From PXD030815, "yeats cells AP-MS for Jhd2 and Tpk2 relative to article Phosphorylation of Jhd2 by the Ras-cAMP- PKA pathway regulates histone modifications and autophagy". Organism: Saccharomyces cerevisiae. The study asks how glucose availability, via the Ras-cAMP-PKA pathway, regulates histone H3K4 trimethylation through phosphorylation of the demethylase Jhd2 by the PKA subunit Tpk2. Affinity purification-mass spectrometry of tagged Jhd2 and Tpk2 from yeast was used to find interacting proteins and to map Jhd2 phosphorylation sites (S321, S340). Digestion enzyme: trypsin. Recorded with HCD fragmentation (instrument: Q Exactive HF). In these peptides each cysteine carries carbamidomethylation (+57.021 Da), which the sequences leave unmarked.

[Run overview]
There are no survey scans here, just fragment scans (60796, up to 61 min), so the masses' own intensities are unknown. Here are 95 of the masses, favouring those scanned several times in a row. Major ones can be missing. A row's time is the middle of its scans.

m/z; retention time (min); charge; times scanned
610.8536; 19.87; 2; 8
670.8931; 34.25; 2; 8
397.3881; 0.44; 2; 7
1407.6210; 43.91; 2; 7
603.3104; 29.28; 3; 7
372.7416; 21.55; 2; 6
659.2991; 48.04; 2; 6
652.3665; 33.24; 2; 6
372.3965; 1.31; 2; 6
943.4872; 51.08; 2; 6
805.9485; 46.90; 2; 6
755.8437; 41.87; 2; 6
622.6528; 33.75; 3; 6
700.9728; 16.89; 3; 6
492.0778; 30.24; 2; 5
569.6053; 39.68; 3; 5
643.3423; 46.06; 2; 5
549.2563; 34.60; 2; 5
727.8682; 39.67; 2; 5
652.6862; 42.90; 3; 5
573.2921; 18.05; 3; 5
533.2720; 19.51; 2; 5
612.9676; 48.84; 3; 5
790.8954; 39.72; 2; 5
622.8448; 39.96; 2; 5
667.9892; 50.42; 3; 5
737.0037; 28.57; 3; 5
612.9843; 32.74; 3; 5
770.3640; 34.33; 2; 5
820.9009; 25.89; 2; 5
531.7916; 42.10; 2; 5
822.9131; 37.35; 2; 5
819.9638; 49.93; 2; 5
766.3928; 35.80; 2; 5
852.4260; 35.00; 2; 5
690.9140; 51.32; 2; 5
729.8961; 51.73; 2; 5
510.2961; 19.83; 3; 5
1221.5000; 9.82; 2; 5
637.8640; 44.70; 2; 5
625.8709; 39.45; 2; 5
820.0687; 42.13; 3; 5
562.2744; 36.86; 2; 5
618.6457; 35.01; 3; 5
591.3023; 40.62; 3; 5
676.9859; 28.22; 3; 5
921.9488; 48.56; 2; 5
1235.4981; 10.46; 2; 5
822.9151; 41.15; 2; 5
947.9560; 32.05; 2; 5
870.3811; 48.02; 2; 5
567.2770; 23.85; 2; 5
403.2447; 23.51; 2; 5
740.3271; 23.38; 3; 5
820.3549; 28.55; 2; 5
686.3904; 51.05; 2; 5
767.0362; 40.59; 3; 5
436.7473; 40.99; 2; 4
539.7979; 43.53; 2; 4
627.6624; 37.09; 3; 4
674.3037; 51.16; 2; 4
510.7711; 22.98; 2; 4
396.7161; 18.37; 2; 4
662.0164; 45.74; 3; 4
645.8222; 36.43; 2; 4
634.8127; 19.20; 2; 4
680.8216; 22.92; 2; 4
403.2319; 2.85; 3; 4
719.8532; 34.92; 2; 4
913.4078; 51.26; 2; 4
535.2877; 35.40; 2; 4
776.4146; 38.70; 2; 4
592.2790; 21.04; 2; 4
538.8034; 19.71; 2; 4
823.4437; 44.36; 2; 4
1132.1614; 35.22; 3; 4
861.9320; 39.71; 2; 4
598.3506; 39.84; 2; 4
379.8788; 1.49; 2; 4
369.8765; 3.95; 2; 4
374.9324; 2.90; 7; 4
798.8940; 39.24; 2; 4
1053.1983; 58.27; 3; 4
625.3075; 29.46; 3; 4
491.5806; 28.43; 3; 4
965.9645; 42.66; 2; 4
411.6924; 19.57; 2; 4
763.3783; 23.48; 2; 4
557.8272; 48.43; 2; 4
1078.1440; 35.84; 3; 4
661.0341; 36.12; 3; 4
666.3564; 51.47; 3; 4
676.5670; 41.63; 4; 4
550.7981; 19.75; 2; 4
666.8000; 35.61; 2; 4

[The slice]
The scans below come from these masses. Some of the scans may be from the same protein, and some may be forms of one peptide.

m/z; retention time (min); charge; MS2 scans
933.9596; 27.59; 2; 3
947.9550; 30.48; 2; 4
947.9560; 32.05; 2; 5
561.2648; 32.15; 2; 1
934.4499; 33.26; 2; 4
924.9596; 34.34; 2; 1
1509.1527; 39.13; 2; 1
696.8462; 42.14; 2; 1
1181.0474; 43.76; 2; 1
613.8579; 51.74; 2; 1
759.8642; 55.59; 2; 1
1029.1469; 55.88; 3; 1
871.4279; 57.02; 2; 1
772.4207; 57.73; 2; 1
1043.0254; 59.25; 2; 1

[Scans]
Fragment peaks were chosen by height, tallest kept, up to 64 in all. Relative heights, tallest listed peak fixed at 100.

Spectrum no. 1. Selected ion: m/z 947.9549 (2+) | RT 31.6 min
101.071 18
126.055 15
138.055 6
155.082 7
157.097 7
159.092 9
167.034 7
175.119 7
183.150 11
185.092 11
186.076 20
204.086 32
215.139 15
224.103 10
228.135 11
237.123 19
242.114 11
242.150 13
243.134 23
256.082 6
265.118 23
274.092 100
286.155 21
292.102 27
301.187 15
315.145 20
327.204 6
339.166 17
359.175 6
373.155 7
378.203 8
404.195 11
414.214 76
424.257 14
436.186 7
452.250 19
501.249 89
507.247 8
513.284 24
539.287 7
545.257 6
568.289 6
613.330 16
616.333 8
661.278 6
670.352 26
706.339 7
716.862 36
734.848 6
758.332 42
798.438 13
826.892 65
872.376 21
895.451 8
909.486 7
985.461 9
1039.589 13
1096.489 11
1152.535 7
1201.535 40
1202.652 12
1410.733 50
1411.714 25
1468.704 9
Putative peptide: LEPSGPIST(fo)INPCPPCK
Probability: 50%
Not ruled out: LEPSGPIS(fo)TINPCPPCK (40%)
These differ only in where the modification sits.
Fragment ions for the first candidate: {"215.139": "a(2)", "224.103": "internal PSG-H2O", "242.114": "internal PSG", "243.134": "b(2)", "339.166": "internal PSGP", "404.195": "y(3)", "452.250": "internal PSGPI", "501.249": "y(4)", "661.278": "y(5)", "706.339": "y(12)++", "734.848": "y(13)++", "758.332": "y(6)", "826.892": "y(15)++", "872.376": "y(7)", "985.461": "y(8)", "1096.489": "y(9)-H2O", "1201.535": "y(10)", "1468.704": "y(13)"}

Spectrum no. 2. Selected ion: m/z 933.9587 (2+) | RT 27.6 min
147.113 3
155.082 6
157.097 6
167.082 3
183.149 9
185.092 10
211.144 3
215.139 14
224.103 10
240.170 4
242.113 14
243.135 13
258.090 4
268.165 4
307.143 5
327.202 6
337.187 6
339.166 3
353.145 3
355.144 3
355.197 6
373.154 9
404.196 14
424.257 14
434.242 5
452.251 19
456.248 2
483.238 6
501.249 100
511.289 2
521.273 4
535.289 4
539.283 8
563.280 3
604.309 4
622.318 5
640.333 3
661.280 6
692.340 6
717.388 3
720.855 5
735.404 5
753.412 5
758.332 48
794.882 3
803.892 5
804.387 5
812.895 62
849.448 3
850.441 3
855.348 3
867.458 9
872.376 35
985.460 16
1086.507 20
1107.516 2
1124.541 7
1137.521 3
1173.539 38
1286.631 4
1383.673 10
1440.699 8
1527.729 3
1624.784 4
Putative peptide: LEPSGPISTINPCPPCK
Probability: 99%
Fragment ions: {"147.113": "y(1)", "155.082": "internal GP", "157.097": "internal PS-CO", "167.082": "internal PS-H2O", "183.149": "internal PI-CO", "185.092": "internal PS", "211.144": "internal PI", "215.139": "a(2)", "224.103": "internal PSG-H2O", "242.113": "internal PSG", "243.135": "b(2)", "258.090": "internal PC", "268.165": "internal GPI", "307.143": "y(2)", "339.166": "internal PSGP", "355.144": "internal PCP", "355.197": "internal SGPI", "404.196": "y(3)", "452.251": "internal PSGPI", "483.238": "y(4)-H2O", "501.249": "y(4)", "539.283": "internal PSGPIS", "563.280": "b(6)-H2O", "661.280": "y(5)", "692.340": "y(12)++", "720.855": "y(13)++", "758.332": "y(6)", "803.892": "y(15)-H2O++", "804.387": "y(15)-NH3++", "812.895": "y(15)++", "855.348": "y(7)-NH3", "872.376": "y(7)", "985.460": "y(8)", "1086.507": "y(9)", "1173.539": "y(10)", "1286.631": "y(11)", "1383.673": "y(12)", "1440.699": "y(13)", "1527.729": "y(14)", "1624.784": "y(15)"}

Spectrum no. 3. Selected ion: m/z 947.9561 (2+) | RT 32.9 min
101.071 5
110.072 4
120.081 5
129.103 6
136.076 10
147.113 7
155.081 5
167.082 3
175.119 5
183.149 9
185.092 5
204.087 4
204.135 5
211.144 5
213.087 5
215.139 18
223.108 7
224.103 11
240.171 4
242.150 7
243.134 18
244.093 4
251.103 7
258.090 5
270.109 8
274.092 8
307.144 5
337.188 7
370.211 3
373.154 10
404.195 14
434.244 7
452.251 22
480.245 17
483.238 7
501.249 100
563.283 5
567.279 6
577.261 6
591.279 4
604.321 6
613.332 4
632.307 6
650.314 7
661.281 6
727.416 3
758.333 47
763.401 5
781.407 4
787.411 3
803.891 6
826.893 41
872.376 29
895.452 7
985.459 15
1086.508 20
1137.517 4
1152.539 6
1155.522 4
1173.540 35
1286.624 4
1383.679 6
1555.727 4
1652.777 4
Compared with scan 2, the neutral mass is about 27.99 Da heavier. The peaks in common include scan 2's y(5), y(6), y(7), y(8), y(9), y(10), y(11) and y(12). Shifted by that mass, divided by the ion's charge: that scan's y(14) to 1555.727, y(15) to 1652.777, y(15)++ to 826.893.
Putative peptide: LEPS(fo)GPISTINPCPPCK
Probability: 90%
Fragment ions: {"129.103": "y(1)-H2O", "147.113": "y(1)", "155.081": "internal GP", "183.149": "internal PI-CO", "185.092": "internal PS(fo)-CO", "211.144": "internal PI", "213.087": "internal PS(fo)", "215.139": "a(2)", "243.134": "b(2)", "258.090": "internal PC", "270.109": "internal PS(fo)G", "307.144": "y(2)", "404.195": "y(3)", "480.245": "internal PS(fo)GPI", "483.238": "y(4)-H2O", "501.249": "y(4)", "567.279": "internal PS(fo)GPIS", "591.279": "b(6)-H2O", "661.281": "y(5)", "758.333": "y(6)", "826.893": "y(15)++", "872.376": "y(7)", "985.459": "y(8)", "1086.508": "y(9)", "1155.522": "y(10)-H2O", "1173.540": "y(10)", "1286.624": "y(11)", "1383.679": "y(12)", "1555.727": "y(14)", "1652.777": "y(15)"}

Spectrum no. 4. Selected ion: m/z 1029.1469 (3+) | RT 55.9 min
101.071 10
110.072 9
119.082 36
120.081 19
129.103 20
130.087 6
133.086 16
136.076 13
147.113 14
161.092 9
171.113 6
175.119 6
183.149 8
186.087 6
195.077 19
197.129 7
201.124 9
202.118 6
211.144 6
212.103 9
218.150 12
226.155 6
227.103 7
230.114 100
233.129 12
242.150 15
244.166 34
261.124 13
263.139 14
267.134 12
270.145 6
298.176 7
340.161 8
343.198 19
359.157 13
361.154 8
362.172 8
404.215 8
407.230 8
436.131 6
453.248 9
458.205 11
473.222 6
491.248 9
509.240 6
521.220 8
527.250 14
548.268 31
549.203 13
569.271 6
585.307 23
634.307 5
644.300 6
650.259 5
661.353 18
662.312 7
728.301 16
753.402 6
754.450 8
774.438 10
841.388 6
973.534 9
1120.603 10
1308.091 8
Putative peptide: TQLQGDNYGEEEKEDDIFAQLLGSGEAK selected as M+1
Probability: 65%
Not ruled out: TQLQGDN(deam)YGEEEKEDDIFAQLLGSGEAK (25%)
The extra dalton could be deamidation or an isotope peak.
Source protein: Protein LTV1 (LTV1, P34078)
Fragment ions for the first candidate: {"101.071": "imm Q", "120.081": "imm F", "129.103": "y(1)-H2O", "130.087": "y(1)-NH3", "136.076": "imm Y", "147.113": "y(1)", "201.124": "y(2)-NH3", "202.118": "a(2)", "212.103": "b(2)-H2O", "218.150": "y(2)", "230.114": "b(2)", "343.198": "b(3)", "404.215": "y(4)", "453.248": "b(4)-H2O", "491.248": "y(5)", "548.268": "y(6)", "661.353": "y(7)", "774.438": "y(8)", "973.534": "y(10)", "1120.603": "y(11)"}

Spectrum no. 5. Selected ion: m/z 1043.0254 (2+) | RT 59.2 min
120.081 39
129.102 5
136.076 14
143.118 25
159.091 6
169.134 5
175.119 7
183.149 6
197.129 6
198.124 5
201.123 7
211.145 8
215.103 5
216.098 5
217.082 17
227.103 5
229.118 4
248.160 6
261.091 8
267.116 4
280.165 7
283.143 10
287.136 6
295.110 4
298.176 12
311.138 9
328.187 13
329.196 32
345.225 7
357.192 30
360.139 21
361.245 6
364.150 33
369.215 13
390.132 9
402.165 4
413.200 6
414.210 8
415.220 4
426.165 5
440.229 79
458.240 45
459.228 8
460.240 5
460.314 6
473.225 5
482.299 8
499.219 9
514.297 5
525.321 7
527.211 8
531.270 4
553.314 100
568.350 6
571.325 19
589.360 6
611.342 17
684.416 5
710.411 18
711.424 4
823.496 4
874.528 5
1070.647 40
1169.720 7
Putative peptide: TDFYMEEVPVTAIEVITK
Probability: 99%
Source protein: Antiviral helicase SKI2 (SKI2, P35207)
Fragment ions: {"120.081": "imm F", "129.102": "y(1)-H2O", "136.076": "imm Y", "217.082": "b(2)", "248.160": "y(2)", "280.165": "internal PVT-H2O", "298.176": "internal PVT", "361.245": "y(3)", "364.150": "b(3)", "369.215": "internal PVTA", "390.132": "internal MEE", "415.220": "internal TAIE", "426.165": "internal DFY", "460.314": "y(4)", "482.299": "internal PVTAI", "499.219": "a(4)", "527.211": "b(4)", "589.360": "y(5)", "611.342": "internal PVTAIE", "874.528": "y(8)", "1070.647": "y(10)", "1169.720": "y(11)"}

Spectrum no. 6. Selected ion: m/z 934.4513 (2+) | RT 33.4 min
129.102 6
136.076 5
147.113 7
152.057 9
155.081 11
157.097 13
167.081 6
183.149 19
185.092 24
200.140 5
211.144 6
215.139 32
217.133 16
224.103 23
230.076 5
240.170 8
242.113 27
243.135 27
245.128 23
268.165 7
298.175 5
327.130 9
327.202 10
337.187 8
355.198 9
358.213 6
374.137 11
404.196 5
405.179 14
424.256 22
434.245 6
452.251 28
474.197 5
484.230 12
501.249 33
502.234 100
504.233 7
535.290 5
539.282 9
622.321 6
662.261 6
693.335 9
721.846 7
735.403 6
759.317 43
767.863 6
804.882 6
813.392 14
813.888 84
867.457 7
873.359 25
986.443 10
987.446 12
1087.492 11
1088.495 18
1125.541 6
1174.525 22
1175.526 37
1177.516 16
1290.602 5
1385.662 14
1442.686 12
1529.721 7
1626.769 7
Putative peptide: unassigned

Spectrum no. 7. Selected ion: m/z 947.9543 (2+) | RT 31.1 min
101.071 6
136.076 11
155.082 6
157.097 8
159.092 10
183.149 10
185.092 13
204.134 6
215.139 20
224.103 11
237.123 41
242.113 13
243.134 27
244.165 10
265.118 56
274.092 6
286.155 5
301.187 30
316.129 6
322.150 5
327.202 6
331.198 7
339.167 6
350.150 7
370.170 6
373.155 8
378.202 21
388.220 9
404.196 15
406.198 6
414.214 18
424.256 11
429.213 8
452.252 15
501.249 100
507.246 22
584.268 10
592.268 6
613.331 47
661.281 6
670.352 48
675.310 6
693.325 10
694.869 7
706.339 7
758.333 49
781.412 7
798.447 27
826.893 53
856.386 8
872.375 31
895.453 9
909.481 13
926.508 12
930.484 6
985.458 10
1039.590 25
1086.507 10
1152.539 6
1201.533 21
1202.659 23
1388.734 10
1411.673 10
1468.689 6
Same precursor as scan 3, but 2 min earlier. A modification may sit on another residue here, which would move the fragments between the two sites. The peaks in common include that scan's y(3), y(4), y(5), y(6), y(7), y(8), y(9) and y(15)++.
Putative peptide: LEPSGPIS(fo)TINPCPPCK
Probability: 85%
Not ruled out: LEPSGPIST(fo)INPCPPCK (5%)
These differ only in where the modification sits.
Fragment ions for the first candidate: {"215.139": "a(2)", "224.103": "internal PSG-H2O", "242.113": "internal PSG", "243.134": "b(2)", "339.167": "internal PSGP", "404.196": "y(3)", "452.252": "internal PSGPI", "501.249": "y(4)", "592.268": "y(10)-H2O++", "661.281": "y(5)", "706.339": "y(12)++", "758.333": "y(6)", "826.893": "y(15)++", "872.375": "y(7)", "985.458": "y(8)", "1086.507": "y(9)", "1201.533": "y(10)", "1411.673": "y(12)", "1468.689": "y(13)"}

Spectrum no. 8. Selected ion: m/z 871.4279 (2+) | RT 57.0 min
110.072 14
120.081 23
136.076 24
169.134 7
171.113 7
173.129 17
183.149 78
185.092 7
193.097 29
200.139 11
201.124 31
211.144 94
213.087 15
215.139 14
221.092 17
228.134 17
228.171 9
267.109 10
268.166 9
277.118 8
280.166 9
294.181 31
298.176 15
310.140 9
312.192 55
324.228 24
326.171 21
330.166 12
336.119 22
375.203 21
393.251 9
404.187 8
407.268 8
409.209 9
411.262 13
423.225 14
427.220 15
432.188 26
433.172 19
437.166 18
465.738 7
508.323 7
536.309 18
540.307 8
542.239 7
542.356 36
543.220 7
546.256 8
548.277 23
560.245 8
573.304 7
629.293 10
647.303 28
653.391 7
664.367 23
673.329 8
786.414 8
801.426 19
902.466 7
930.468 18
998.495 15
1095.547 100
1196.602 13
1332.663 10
Putative peptide: GYDPLTPPDLLQHEF
Probability: 99%
Source protein: Phospho-2-dehydro-3-deoxyheptonate aldolase, phenylalanine-inhibited (ARO3, P14843)
Fragment ions: {"110.072": "imm H", "120.081": "imm F", "136.076": "imm Y", "193.097": "a(2)", "221.092": "b(2)", "277.118": "y(2)-H2O", "294.181": "internal PLT-H2O", "310.140": "internal PPD", "312.192": "internal PLT", "326.171": "internal DPL", "336.119": "b(3)", "423.225": "internal PPDL", "427.220": "internal DPLT", "432.188": "y(3)", "433.172": "b(4)", "536.309": "internal PPDLL", "542.239": "y(4)-H2O", "543.220": "y(4)-NH3", "546.256": "b(5)", "548.277": "y(9)++", "560.245": "y(4)", "629.293": "b(6)-H2O", "647.303": "b(6)", "664.367": "internal PPDLLQ", "673.329": "y(5)", "786.414": "y(6)", "998.495": "y(8)", "1095.547": "y(9)", "1196.602": "y(10)"}

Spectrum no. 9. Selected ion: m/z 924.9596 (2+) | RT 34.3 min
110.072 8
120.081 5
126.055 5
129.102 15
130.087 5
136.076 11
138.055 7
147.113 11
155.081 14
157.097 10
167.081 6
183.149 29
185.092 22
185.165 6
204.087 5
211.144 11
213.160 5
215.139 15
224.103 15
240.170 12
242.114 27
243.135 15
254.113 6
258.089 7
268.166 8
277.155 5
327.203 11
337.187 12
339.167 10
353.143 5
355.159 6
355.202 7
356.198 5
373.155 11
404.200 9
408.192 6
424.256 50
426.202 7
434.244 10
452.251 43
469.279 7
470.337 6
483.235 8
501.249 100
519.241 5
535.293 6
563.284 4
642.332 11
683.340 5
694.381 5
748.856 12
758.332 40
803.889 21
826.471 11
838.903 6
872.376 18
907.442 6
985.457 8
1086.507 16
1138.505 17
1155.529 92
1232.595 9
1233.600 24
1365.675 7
Compared with scan 2, this peptide measures about 18.00 Da lighter. The peaks in common include that scan's b(2), y(1), y(3), y(4), y(6), y(7), y(8) and y(9). Shifted by that mass, divided by the ion's charge: scan 2's y(10) to 1155.529, y(12) to 1365.675, y(12)++ to 683.340, y(15)++ to 803.889.
Putative peptide: LEPSGPIS(-h2o)TINPCPPCK
Probability: 90%
Fragment ions: {"129.102": "y(1)-H2O", "130.087": "y(1)-NH3", "147.113": "y(1)", "155.081": "internal GP", "157.097": "internal PS-CO", "167.081": "internal PS-H2O", "183.149": "internal PI-CO", "185.092": "internal PS", "211.144": "internal PI", "215.139": "a(2)", "224.103": "internal PSG-H2O", "242.114": "internal PSG", "243.135": "b(2)", "258.089": "internal PC", "268.166": "internal GPI", "337.187": "internal GPIS(-h2o)", "339.167": "internal PSGP", "404.200": "y(3)", "452.251": "internal PSGPI", "483.235": "y(4)-H2O", "501.249": "y(4)", "563.284": "b(6)-H2O", "683.340": "y(12)++", "694.381": "b(7)", "758.332": "y(6)", "803.889": "y(15)++", "872.376": "y(7)", "985.457": "y(8)", "1086.507": "y(9)", "1138.505": "y(10)-NH3", "1155.529": "y(10)", "1365.675": "y(12)"}

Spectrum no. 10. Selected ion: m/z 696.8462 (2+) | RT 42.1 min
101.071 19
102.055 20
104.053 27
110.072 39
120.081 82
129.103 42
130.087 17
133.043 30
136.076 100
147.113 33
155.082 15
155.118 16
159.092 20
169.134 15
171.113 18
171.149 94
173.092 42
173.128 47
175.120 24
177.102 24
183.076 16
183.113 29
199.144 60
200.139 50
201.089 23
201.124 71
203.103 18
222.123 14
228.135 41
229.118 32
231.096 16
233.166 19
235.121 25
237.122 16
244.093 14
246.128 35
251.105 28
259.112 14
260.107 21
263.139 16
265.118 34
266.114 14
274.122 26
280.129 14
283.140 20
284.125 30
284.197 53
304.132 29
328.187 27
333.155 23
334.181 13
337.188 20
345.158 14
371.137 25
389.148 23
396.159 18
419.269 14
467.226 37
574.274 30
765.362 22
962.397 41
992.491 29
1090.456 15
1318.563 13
Putative peptide: EATVNLMQEMVK
Probability: 90%
Source protein: Antiviral helicase SKI2 (SKI2, P35207)
Fragment ions: {"101.071": "imm Q", "102.055": "a(1)", "104.053": "imm M", "129.103": "y(1)-H2O", "130.087": "y(1)-NH3", "147.113": "y(1)", "173.092": "a(2)", "183.076": "b(2)-H2O", "201.089": "b(2)", "284.125": "b(3)-H2O", "765.362": "y(6)", "992.491": "y(8)"}

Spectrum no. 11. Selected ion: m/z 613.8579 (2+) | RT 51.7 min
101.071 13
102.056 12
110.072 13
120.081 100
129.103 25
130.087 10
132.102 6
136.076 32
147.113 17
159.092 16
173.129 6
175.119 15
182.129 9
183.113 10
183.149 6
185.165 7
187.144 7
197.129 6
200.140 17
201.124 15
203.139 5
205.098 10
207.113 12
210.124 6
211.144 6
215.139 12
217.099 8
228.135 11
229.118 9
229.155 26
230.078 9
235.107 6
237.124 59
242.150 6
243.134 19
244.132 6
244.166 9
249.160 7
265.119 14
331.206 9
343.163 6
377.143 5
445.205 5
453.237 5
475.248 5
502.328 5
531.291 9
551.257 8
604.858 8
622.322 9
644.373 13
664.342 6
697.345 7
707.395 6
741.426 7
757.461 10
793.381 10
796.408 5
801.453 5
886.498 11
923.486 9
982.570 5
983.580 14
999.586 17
Putative peptide: QVLELLAEGVR
Probability: 99%
Source protein: Phospho-2-dehydro-3-deoxyheptonate aldolase, phenylalanine-inhibited (ARO3, P14843)
Fragment ions: {"101.071": "a(1)", "102.056": "imm E", "175.119": "y(1)", "200.140": "a(2)", "210.124": "b(2)-H2O", "228.135": "b(2)", "331.206": "y(3)", "453.237": "b(4)-NH3", "531.291": "y(5)", "604.858": "precursor-H2O++", "644.373": "y(6)", "757.461": "y(7)", "886.498": "y(8)", "982.570": "y(9)-NH3", "999.586": "y(9)"}

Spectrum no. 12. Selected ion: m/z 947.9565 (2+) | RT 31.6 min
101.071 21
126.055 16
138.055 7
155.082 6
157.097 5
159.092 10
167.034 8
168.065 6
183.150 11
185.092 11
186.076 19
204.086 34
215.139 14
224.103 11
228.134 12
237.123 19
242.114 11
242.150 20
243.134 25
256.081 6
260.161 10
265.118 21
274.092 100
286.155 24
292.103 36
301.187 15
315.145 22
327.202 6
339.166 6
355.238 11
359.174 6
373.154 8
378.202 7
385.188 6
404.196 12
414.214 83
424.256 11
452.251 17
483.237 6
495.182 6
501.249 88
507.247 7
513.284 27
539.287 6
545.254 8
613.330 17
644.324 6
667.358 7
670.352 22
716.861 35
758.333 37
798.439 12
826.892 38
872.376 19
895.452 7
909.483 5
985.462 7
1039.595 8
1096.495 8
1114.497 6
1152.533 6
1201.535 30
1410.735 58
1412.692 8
Same precursor as scan 3. A modification may sit on another residue here, which would move the fragments between the two sites. The peaks in common include scan 3's b(2), y(3), y(4), y(6), y(7), y(8) and y(15)++.
Putative peptide: LEPSGPIST(fo)INPCPPCK
Probability: 85%
Not ruled out: LEPSGPIS(fo)TINPCPPCK (5%)
These differ only in where the modification sits.
Fragment ions for the first candidate: {"215.139": "a(2)", "224.103": "internal PSG-H2O", "242.114": "internal PSG", "243.134": "b(2)", "339.166": "internal PSGP", "404.196": "y(3)", "452.251": "internal PSGPI", "483.237": "y(4)-H2O", "501.249": "y(4)", "758.333": "y(6)", "826.892": "y(15)++", "872.376": "y(7)", "985.462": "y(8)", "1096.495": "y(9)-H2O", "1114.497": "y(9)", "1201.535": "y(10)"}

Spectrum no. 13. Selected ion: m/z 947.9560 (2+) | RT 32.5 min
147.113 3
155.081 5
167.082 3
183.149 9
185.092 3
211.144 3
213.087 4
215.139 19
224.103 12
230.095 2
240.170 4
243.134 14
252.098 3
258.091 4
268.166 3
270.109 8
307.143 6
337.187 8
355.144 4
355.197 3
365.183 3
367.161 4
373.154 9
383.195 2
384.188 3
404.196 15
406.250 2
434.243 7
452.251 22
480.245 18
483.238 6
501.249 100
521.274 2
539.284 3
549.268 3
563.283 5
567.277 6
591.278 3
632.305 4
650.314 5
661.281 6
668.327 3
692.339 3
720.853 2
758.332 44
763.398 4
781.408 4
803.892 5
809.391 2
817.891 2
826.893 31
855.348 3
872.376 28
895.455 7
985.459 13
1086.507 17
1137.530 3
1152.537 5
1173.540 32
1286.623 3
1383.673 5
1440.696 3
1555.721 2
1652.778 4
Same precursor as scan 3 and at about the same time. Shared peaks include scan 3's y(8), y(9), y(10), y(11), y(12), y(14), y(15) and y(15)++.
Putative peptide: LEPS(fo)GPISTINPCPPCK
Probability: 90%
Fragment ions: {"147.113": "y(1)", "155.081": "internal GP", "183.149": "internal PI-CO", "185.092": "internal PS(fo)-CO", "211.144": "internal PI", "213.087": "internal PS(fo)", "215.139": "a(2)", "230.095": "internal PC-CO", "243.134": "b(2)", "252.098": "internal PS(fo)G-H2O", "258.091": "internal PC", "268.166": "internal GPI", "270.109": "internal PS(fo)G", "307.143": "y(2)", "355.144": "internal PCP", "355.197": "internal GPIS", "367.161": "internal PS(fo)GP", "383.195": "internal S(fo)GPI", "404.196": "y(3)", "480.245": "internal PS(fo)GPI", "483.238": "y(4)-H2O", "501.249": "y(4)", "567.277": "internal PS(fo)GPIS", "591.278": "b(6)-H2O", "661.281": "y(5)", "692.339": "y(12)++", "720.853": "y(13)++", "758.332": "y(6)", "817.891": "y(15)-H2O++", "826.893": "y(15)++", "855.348": "y(7)-NH3", "872.376": "y(7)", "985.459": "y(8)", "1086.507": "y(9)", "1173.540": "y(10)", "1286.623": "y(11)", "1383.673": "y(12)", "1440.696": "y(13)", "1555.721": "y(14)", "1652.778": "y(15)"}

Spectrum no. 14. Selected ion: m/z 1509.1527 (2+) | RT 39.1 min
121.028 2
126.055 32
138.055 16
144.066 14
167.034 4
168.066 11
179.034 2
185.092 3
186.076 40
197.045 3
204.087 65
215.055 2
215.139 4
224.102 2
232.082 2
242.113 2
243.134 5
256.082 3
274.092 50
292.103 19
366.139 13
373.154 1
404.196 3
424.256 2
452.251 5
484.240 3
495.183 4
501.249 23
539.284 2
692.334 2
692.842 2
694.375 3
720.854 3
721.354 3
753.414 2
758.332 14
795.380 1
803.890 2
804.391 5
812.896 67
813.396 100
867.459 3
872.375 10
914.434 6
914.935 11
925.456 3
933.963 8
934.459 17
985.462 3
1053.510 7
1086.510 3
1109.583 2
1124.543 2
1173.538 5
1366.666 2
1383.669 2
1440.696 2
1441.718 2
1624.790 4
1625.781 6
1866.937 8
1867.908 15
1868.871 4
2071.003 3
Putative peptide: LEPSGPISTINPCPPCK and O-linked sugar of composition HexNAc2Hex1NeuAc2 (+1150.402 Da), position not fixed by the fragments
Probability: 90%
Fragment ions: {"138.055": "ox HexNAc fragment", "144.066": "ox HexNAc fragment", "168.066": "ox HexNAc-2H2O", "185.092": "internal PS", "186.076": "ox HexNAc-H2O", "204.087": "ox HexNAc", "215.139": "a(2)", "224.102": "internal PSG-H2O", "242.113": "internal PSG", "243.134": "b(2)", "274.092": "ox NeuAc-H2O", "292.103": "ox NeuAc", "366.139": "ox HexHexNAc", "404.196": "y(3)", "452.251": "internal PSGPI", "484.240": "b(5)", "501.249": "y(4)", "539.284": "internal PSGPIS", "694.375": "b(7)", "720.854": "y(13)++", "721.354": "y(13)++ iso1", "758.332": "y(6)", "803.890": "y(15)-H2O++", "812.896": "y(15)++", "813.396": "y(15)++ iso1", "872.375": "y(7)", "933.963": "Y0++", "934.459": "Y0++ iso1", "985.462": "y(8)", "1086.510": "y(9)", "1109.583": "b(11)", "1173.538": "y(10)", "1366.666": "b(13)", "1383.669": "y(12)", "1440.696": "y(13)", "1624.790": "y(15)", "1625.781": "y(15) iso1"}

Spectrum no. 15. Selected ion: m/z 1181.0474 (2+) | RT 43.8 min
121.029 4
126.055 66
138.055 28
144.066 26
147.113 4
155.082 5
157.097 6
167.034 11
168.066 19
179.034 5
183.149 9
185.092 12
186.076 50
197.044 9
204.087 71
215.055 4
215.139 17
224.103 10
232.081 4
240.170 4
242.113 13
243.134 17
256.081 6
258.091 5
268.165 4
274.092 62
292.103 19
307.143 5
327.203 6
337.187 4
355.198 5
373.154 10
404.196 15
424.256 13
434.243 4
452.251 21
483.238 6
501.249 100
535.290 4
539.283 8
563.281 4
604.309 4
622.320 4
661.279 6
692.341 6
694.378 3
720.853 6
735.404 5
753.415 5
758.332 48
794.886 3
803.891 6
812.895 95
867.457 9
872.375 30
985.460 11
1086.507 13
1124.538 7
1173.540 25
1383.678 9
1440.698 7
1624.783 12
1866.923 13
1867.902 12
Putative peptide: LEPSGPISTINPCPPCK plus O-linked sugar of composition HexNAc1NeuAc1 (+494.175 Da), site not determined
Probability: 90%
Fragment ions: {"138.055": "ox HexNAc fragment", "144.066": "ox HexNAc fragment", "147.113": "y(1)", "155.082": "internal GP", "157.097": "internal PS-CO", "168.066": "ox HexNAc-2H2O", "185.092": "internal PS", "186.076": "ox HexNAc-H2O", "204.087": "ox HexNAc", "215.139": "a(2)", "224.103": "internal PSG-H2O", "242.113": "internal PSG", "243.134": "b(2)", "258.091": "internal PC", "268.165": "internal GPI", "274.092": "ox NeuAc-H2O", "292.103": "ox NeuAc", "307.143": "y(2)", "355.198": "internal SGPI", "404.196": "y(3)", "452.251": "internal PSGPI", "483.238": "y(4)-H2O", "501.249": "y(4)", "539.283": "internal PSGPIS", "563.281": "b(6)-H2O", "661.279": "y(5)", "692.341": "y(12)++", "694.378": "b(7)", "720.853": "y(13)++", "758.332": "y(6)", "803.891": "y(15)-H2O++", "812.895": "y(15)++", "872.375": "y(7)", "985.460": "y(8)", "1086.507": "y(9)", "1173.540": "y(10)", "1383.678": "y(12)", "1440.698": "y(13)", "1624.783": "y(15)", "1866.923": "Y0"}

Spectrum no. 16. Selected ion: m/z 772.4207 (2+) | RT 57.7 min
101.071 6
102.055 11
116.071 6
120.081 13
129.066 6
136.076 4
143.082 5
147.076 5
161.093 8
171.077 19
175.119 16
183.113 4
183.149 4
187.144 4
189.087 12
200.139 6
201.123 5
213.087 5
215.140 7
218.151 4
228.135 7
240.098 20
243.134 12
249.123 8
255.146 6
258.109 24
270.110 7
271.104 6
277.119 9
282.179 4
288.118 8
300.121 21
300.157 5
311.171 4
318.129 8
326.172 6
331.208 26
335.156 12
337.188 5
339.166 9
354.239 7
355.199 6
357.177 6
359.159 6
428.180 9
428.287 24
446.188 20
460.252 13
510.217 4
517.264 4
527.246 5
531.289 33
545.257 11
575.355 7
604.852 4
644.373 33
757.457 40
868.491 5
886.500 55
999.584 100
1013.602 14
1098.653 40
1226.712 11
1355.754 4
Compared with scan 11, the neutral mass is about 317.13 Da heavier. Shared peaks include scan 11's y(1), y(3), y(5), y(6), y(7), y(8) and y(9). Moved by the same mass: scan 11's b(2) to 545.257 (b(5) here).
Putative peptide: STEQVLELLAEGVR
Probability: 99%
Source protein: Phospho-2-dehydro-3-deoxyheptonate aldolase, phenylalanine-inhibited (ARO3, P14843)
Fragment ions: {"101.071": "imm Q", "102.055": "imm E", "161.093": "a(2)", "171.077": "b(2)-H2O", "175.119": "y(1)", "189.087": "b(2)", "200.139": "internal QV-CO", "215.140": "internal LE-CO", "228.135": "internal QV", "240.098": "internal EQ-H2O", "243.134": "internal LE", "258.109": "internal EQ", "300.121": "b(3)-H2O", "318.129": "b(3)", "331.208": "y(3)", "339.166": "internal EQV-H2O", "357.177": "internal EQV", "359.159": "internal TEQ", "428.180": "b(4)-H2O", "446.188": "b(4)", "460.252": "y(4)", "517.264": "a(5)", "527.246": "b(5)-H2O", "531.289": "y(5)", "545.257": "b(5)", "604.852": "y(11)-H2O++", "644.373": "y(6)", "757.457": "y(7)", "868.491": "y(8)-H2O", "886.500": "y(8)", "999.584": "y(9)", "1098.653": "y(10)", "1226.712": "y(11)", "1355.754": "y(12)"}

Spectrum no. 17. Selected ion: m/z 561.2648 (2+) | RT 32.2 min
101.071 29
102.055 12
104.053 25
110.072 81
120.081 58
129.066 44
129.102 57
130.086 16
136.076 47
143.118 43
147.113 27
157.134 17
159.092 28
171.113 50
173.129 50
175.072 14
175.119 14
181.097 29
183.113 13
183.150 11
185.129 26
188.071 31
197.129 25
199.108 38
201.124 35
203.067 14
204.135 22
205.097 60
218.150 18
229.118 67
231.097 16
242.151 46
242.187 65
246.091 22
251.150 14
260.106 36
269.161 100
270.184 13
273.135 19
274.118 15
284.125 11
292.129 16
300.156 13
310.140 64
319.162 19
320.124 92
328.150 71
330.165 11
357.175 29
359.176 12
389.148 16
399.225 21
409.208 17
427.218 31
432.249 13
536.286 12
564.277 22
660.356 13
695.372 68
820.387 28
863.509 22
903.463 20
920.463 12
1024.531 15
Putative peptide: DSVCDILN(deam)GK
Probability: 90%
Source protein: Phospho-2-dehydro-3-deoxyheptonate aldolase, phenylalanine-inhibited (ARO3, P14843)
Fragment ions: {"129.102": "y(1)-H2O", "130.086": "y(1)-NH3", "147.113": "y(1)", "175.072": "a(2)", "203.067": "b(2)", "204.135": "y(2)", "284.125": "b(3)-H2O", "319.162": "y(3)", "432.249": "y(4)", "660.356": "y(6)", "820.387": "y(7)"}

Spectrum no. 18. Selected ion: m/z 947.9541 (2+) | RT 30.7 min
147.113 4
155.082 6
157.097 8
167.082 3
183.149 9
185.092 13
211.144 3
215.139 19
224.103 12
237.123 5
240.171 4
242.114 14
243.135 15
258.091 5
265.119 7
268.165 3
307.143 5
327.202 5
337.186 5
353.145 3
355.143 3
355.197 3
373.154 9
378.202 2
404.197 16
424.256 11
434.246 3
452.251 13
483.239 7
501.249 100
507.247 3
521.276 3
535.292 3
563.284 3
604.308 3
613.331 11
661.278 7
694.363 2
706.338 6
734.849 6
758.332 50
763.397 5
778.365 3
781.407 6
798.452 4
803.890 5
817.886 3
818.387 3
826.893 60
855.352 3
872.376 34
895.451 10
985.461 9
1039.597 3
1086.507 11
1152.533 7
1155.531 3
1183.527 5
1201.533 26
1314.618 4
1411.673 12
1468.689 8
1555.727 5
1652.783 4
The same precursor as scan 7 and at about the same time. The peaks in common include scan 7's y(7), y(8), y(9), y(10), y(12), y(12)++, y(13) and y(15)++.
Putative peptide: LEPSGPIS(fo)TINPCPPCK
Probability: 70%
Not ruled out: LEPSGPIST(fo)INPCPPCK (20%)
These differ only in where the modification sits.
Fragment ions for the first candidate: {"147.113": "y(1)", "155.082": "internal GP", "157.097": "internal PS-CO", "167.082": "internal PS-H2O", "183.149": "internal PI-CO", "185.092": "internal PS", "211.144": "internal PI", "215.139": "a(2)", "224.103": "internal PSG-H2O", "242.114": "internal PSG", "243.135": "b(2)", "258.091": "internal PC", "268.165": "internal GPI", "307.143": "y(2)", "355.143": "internal PCP", "355.197": "internal SGPI", "404.197": "y(3)", "452.251": "internal PSGPI", "483.239": "y(4)-H2O", "501.249": "y(4)", "563.284": "b(6)-H2O", "661.278": "y(5)", "706.338": "y(12)++", "734.849": "y(13)++", "758.332": "y(6)", "778.365": "y(14)++", "817.886": "y(15)-H2O++", "818.387": "y(15)-H2O++ iso1", "826.893": "y(15)++", "855.352": "y(7)-NH3", "872.376": "y(7)", "985.461": "y(8)", "1086.507": "y(9)", "1183.527": "y(10)-H2O", "1201.533": "y(10)", "1314.618": "y(11)", "1411.673": "y(12)", "1468.689": "y(13)", "1555.727": "y(14)", "1652.783": "y(15)"}

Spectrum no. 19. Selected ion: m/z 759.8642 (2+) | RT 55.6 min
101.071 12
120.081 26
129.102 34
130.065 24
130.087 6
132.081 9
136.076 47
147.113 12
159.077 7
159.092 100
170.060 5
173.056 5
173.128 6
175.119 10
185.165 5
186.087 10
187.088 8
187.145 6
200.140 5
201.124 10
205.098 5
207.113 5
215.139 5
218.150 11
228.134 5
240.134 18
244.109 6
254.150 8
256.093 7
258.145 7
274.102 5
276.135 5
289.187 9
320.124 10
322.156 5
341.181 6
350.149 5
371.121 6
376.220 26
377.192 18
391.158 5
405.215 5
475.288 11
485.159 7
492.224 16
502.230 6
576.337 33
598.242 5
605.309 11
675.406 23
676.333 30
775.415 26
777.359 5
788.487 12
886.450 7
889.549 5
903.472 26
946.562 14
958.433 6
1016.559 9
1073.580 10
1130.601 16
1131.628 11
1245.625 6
Putative peptide: N(deam)GTDGGLQVAIDAMR
Probability: 98%
Source protein: Phospho-2-dehydro-3-deoxyheptonate aldolase, phenylalanine-inhibited (ARO3, P14843)
Fragment ions: {"101.071": "imm Q", "173.056": "b(2)", "175.119": "y(1)", "228.134": "internal GGL", "256.093": "b(3)-H2O", "274.102": "b(3)", "371.121": "b(4)-H2O", "377.192": "y(3)", "485.159": "b(6)-H2O", "492.224": "y(4)", "598.242": "b(7)-H2O", "605.309": "y(5)", "775.415": "y(7)", "886.450": "y(8)-NH3", "903.472": "y(8)", "1016.559": "y(9)", "1073.580": "y(10)", "1130.601": "y(11)", "1245.625": "y(12)"}

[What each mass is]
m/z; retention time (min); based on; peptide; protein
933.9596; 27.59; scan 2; LEPSGPISTINPCPPCK; -
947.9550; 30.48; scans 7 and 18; LEPSGPIS(fo)TINPCPPCK (site uncertain); -
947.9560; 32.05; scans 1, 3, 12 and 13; LEPS(fo)GPISTINPCPPCK; -
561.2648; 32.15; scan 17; DSVCDILN(deam)GK; ARO3
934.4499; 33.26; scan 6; not assigned; -
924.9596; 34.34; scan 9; LEPSGPIS(-h2o)TINPCPPCK; -
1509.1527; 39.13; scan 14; LEPSGPISTINPCPPCK with O-linked sugar of composition HexNAc2Hex1NeuAc2 (+1150.402 Da); the site is not settled; -
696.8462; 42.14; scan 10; EATVNLMQEMVK; SKI2
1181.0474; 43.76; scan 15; LEPSGPISTINPCPPCK plus O-linked sugar of composition HexNAc1NeuAc1 (+494.175 Da), site not determined; -
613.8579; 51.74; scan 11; QVLELLAEGVR; ARO3
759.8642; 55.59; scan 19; N(deam)GTDGGLQVAIDAMR; ARO3
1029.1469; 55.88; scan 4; TQLQGDNYGEEEKEDDIFAQLLGSGEAK selected as M+1 (uncertain); LTV1
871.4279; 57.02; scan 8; GYDPLTPPDLLQHEF; ARO3
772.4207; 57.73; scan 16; STEQVLELLAEGVR; ARO3
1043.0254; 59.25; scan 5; TDFYMEEVPVTAIEVITK; SKI2

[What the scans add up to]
- Scans 5 and 10: 2 peptides of Antiviral helicase SKI2 (SKI2, P35207). These scans cover residues 880-891 and 968-985 of its 1287 residues.
- Scans 8, 11, 16, 17 and 19: 5 peptides of Phospho-2-dehydro-3-deoxyheptonate aldolase, phenylalanine-inhibited (ARO3, P14843). These scans cover residues 21-35, 50-59, 195-209 and 349-362 of its 370 residues.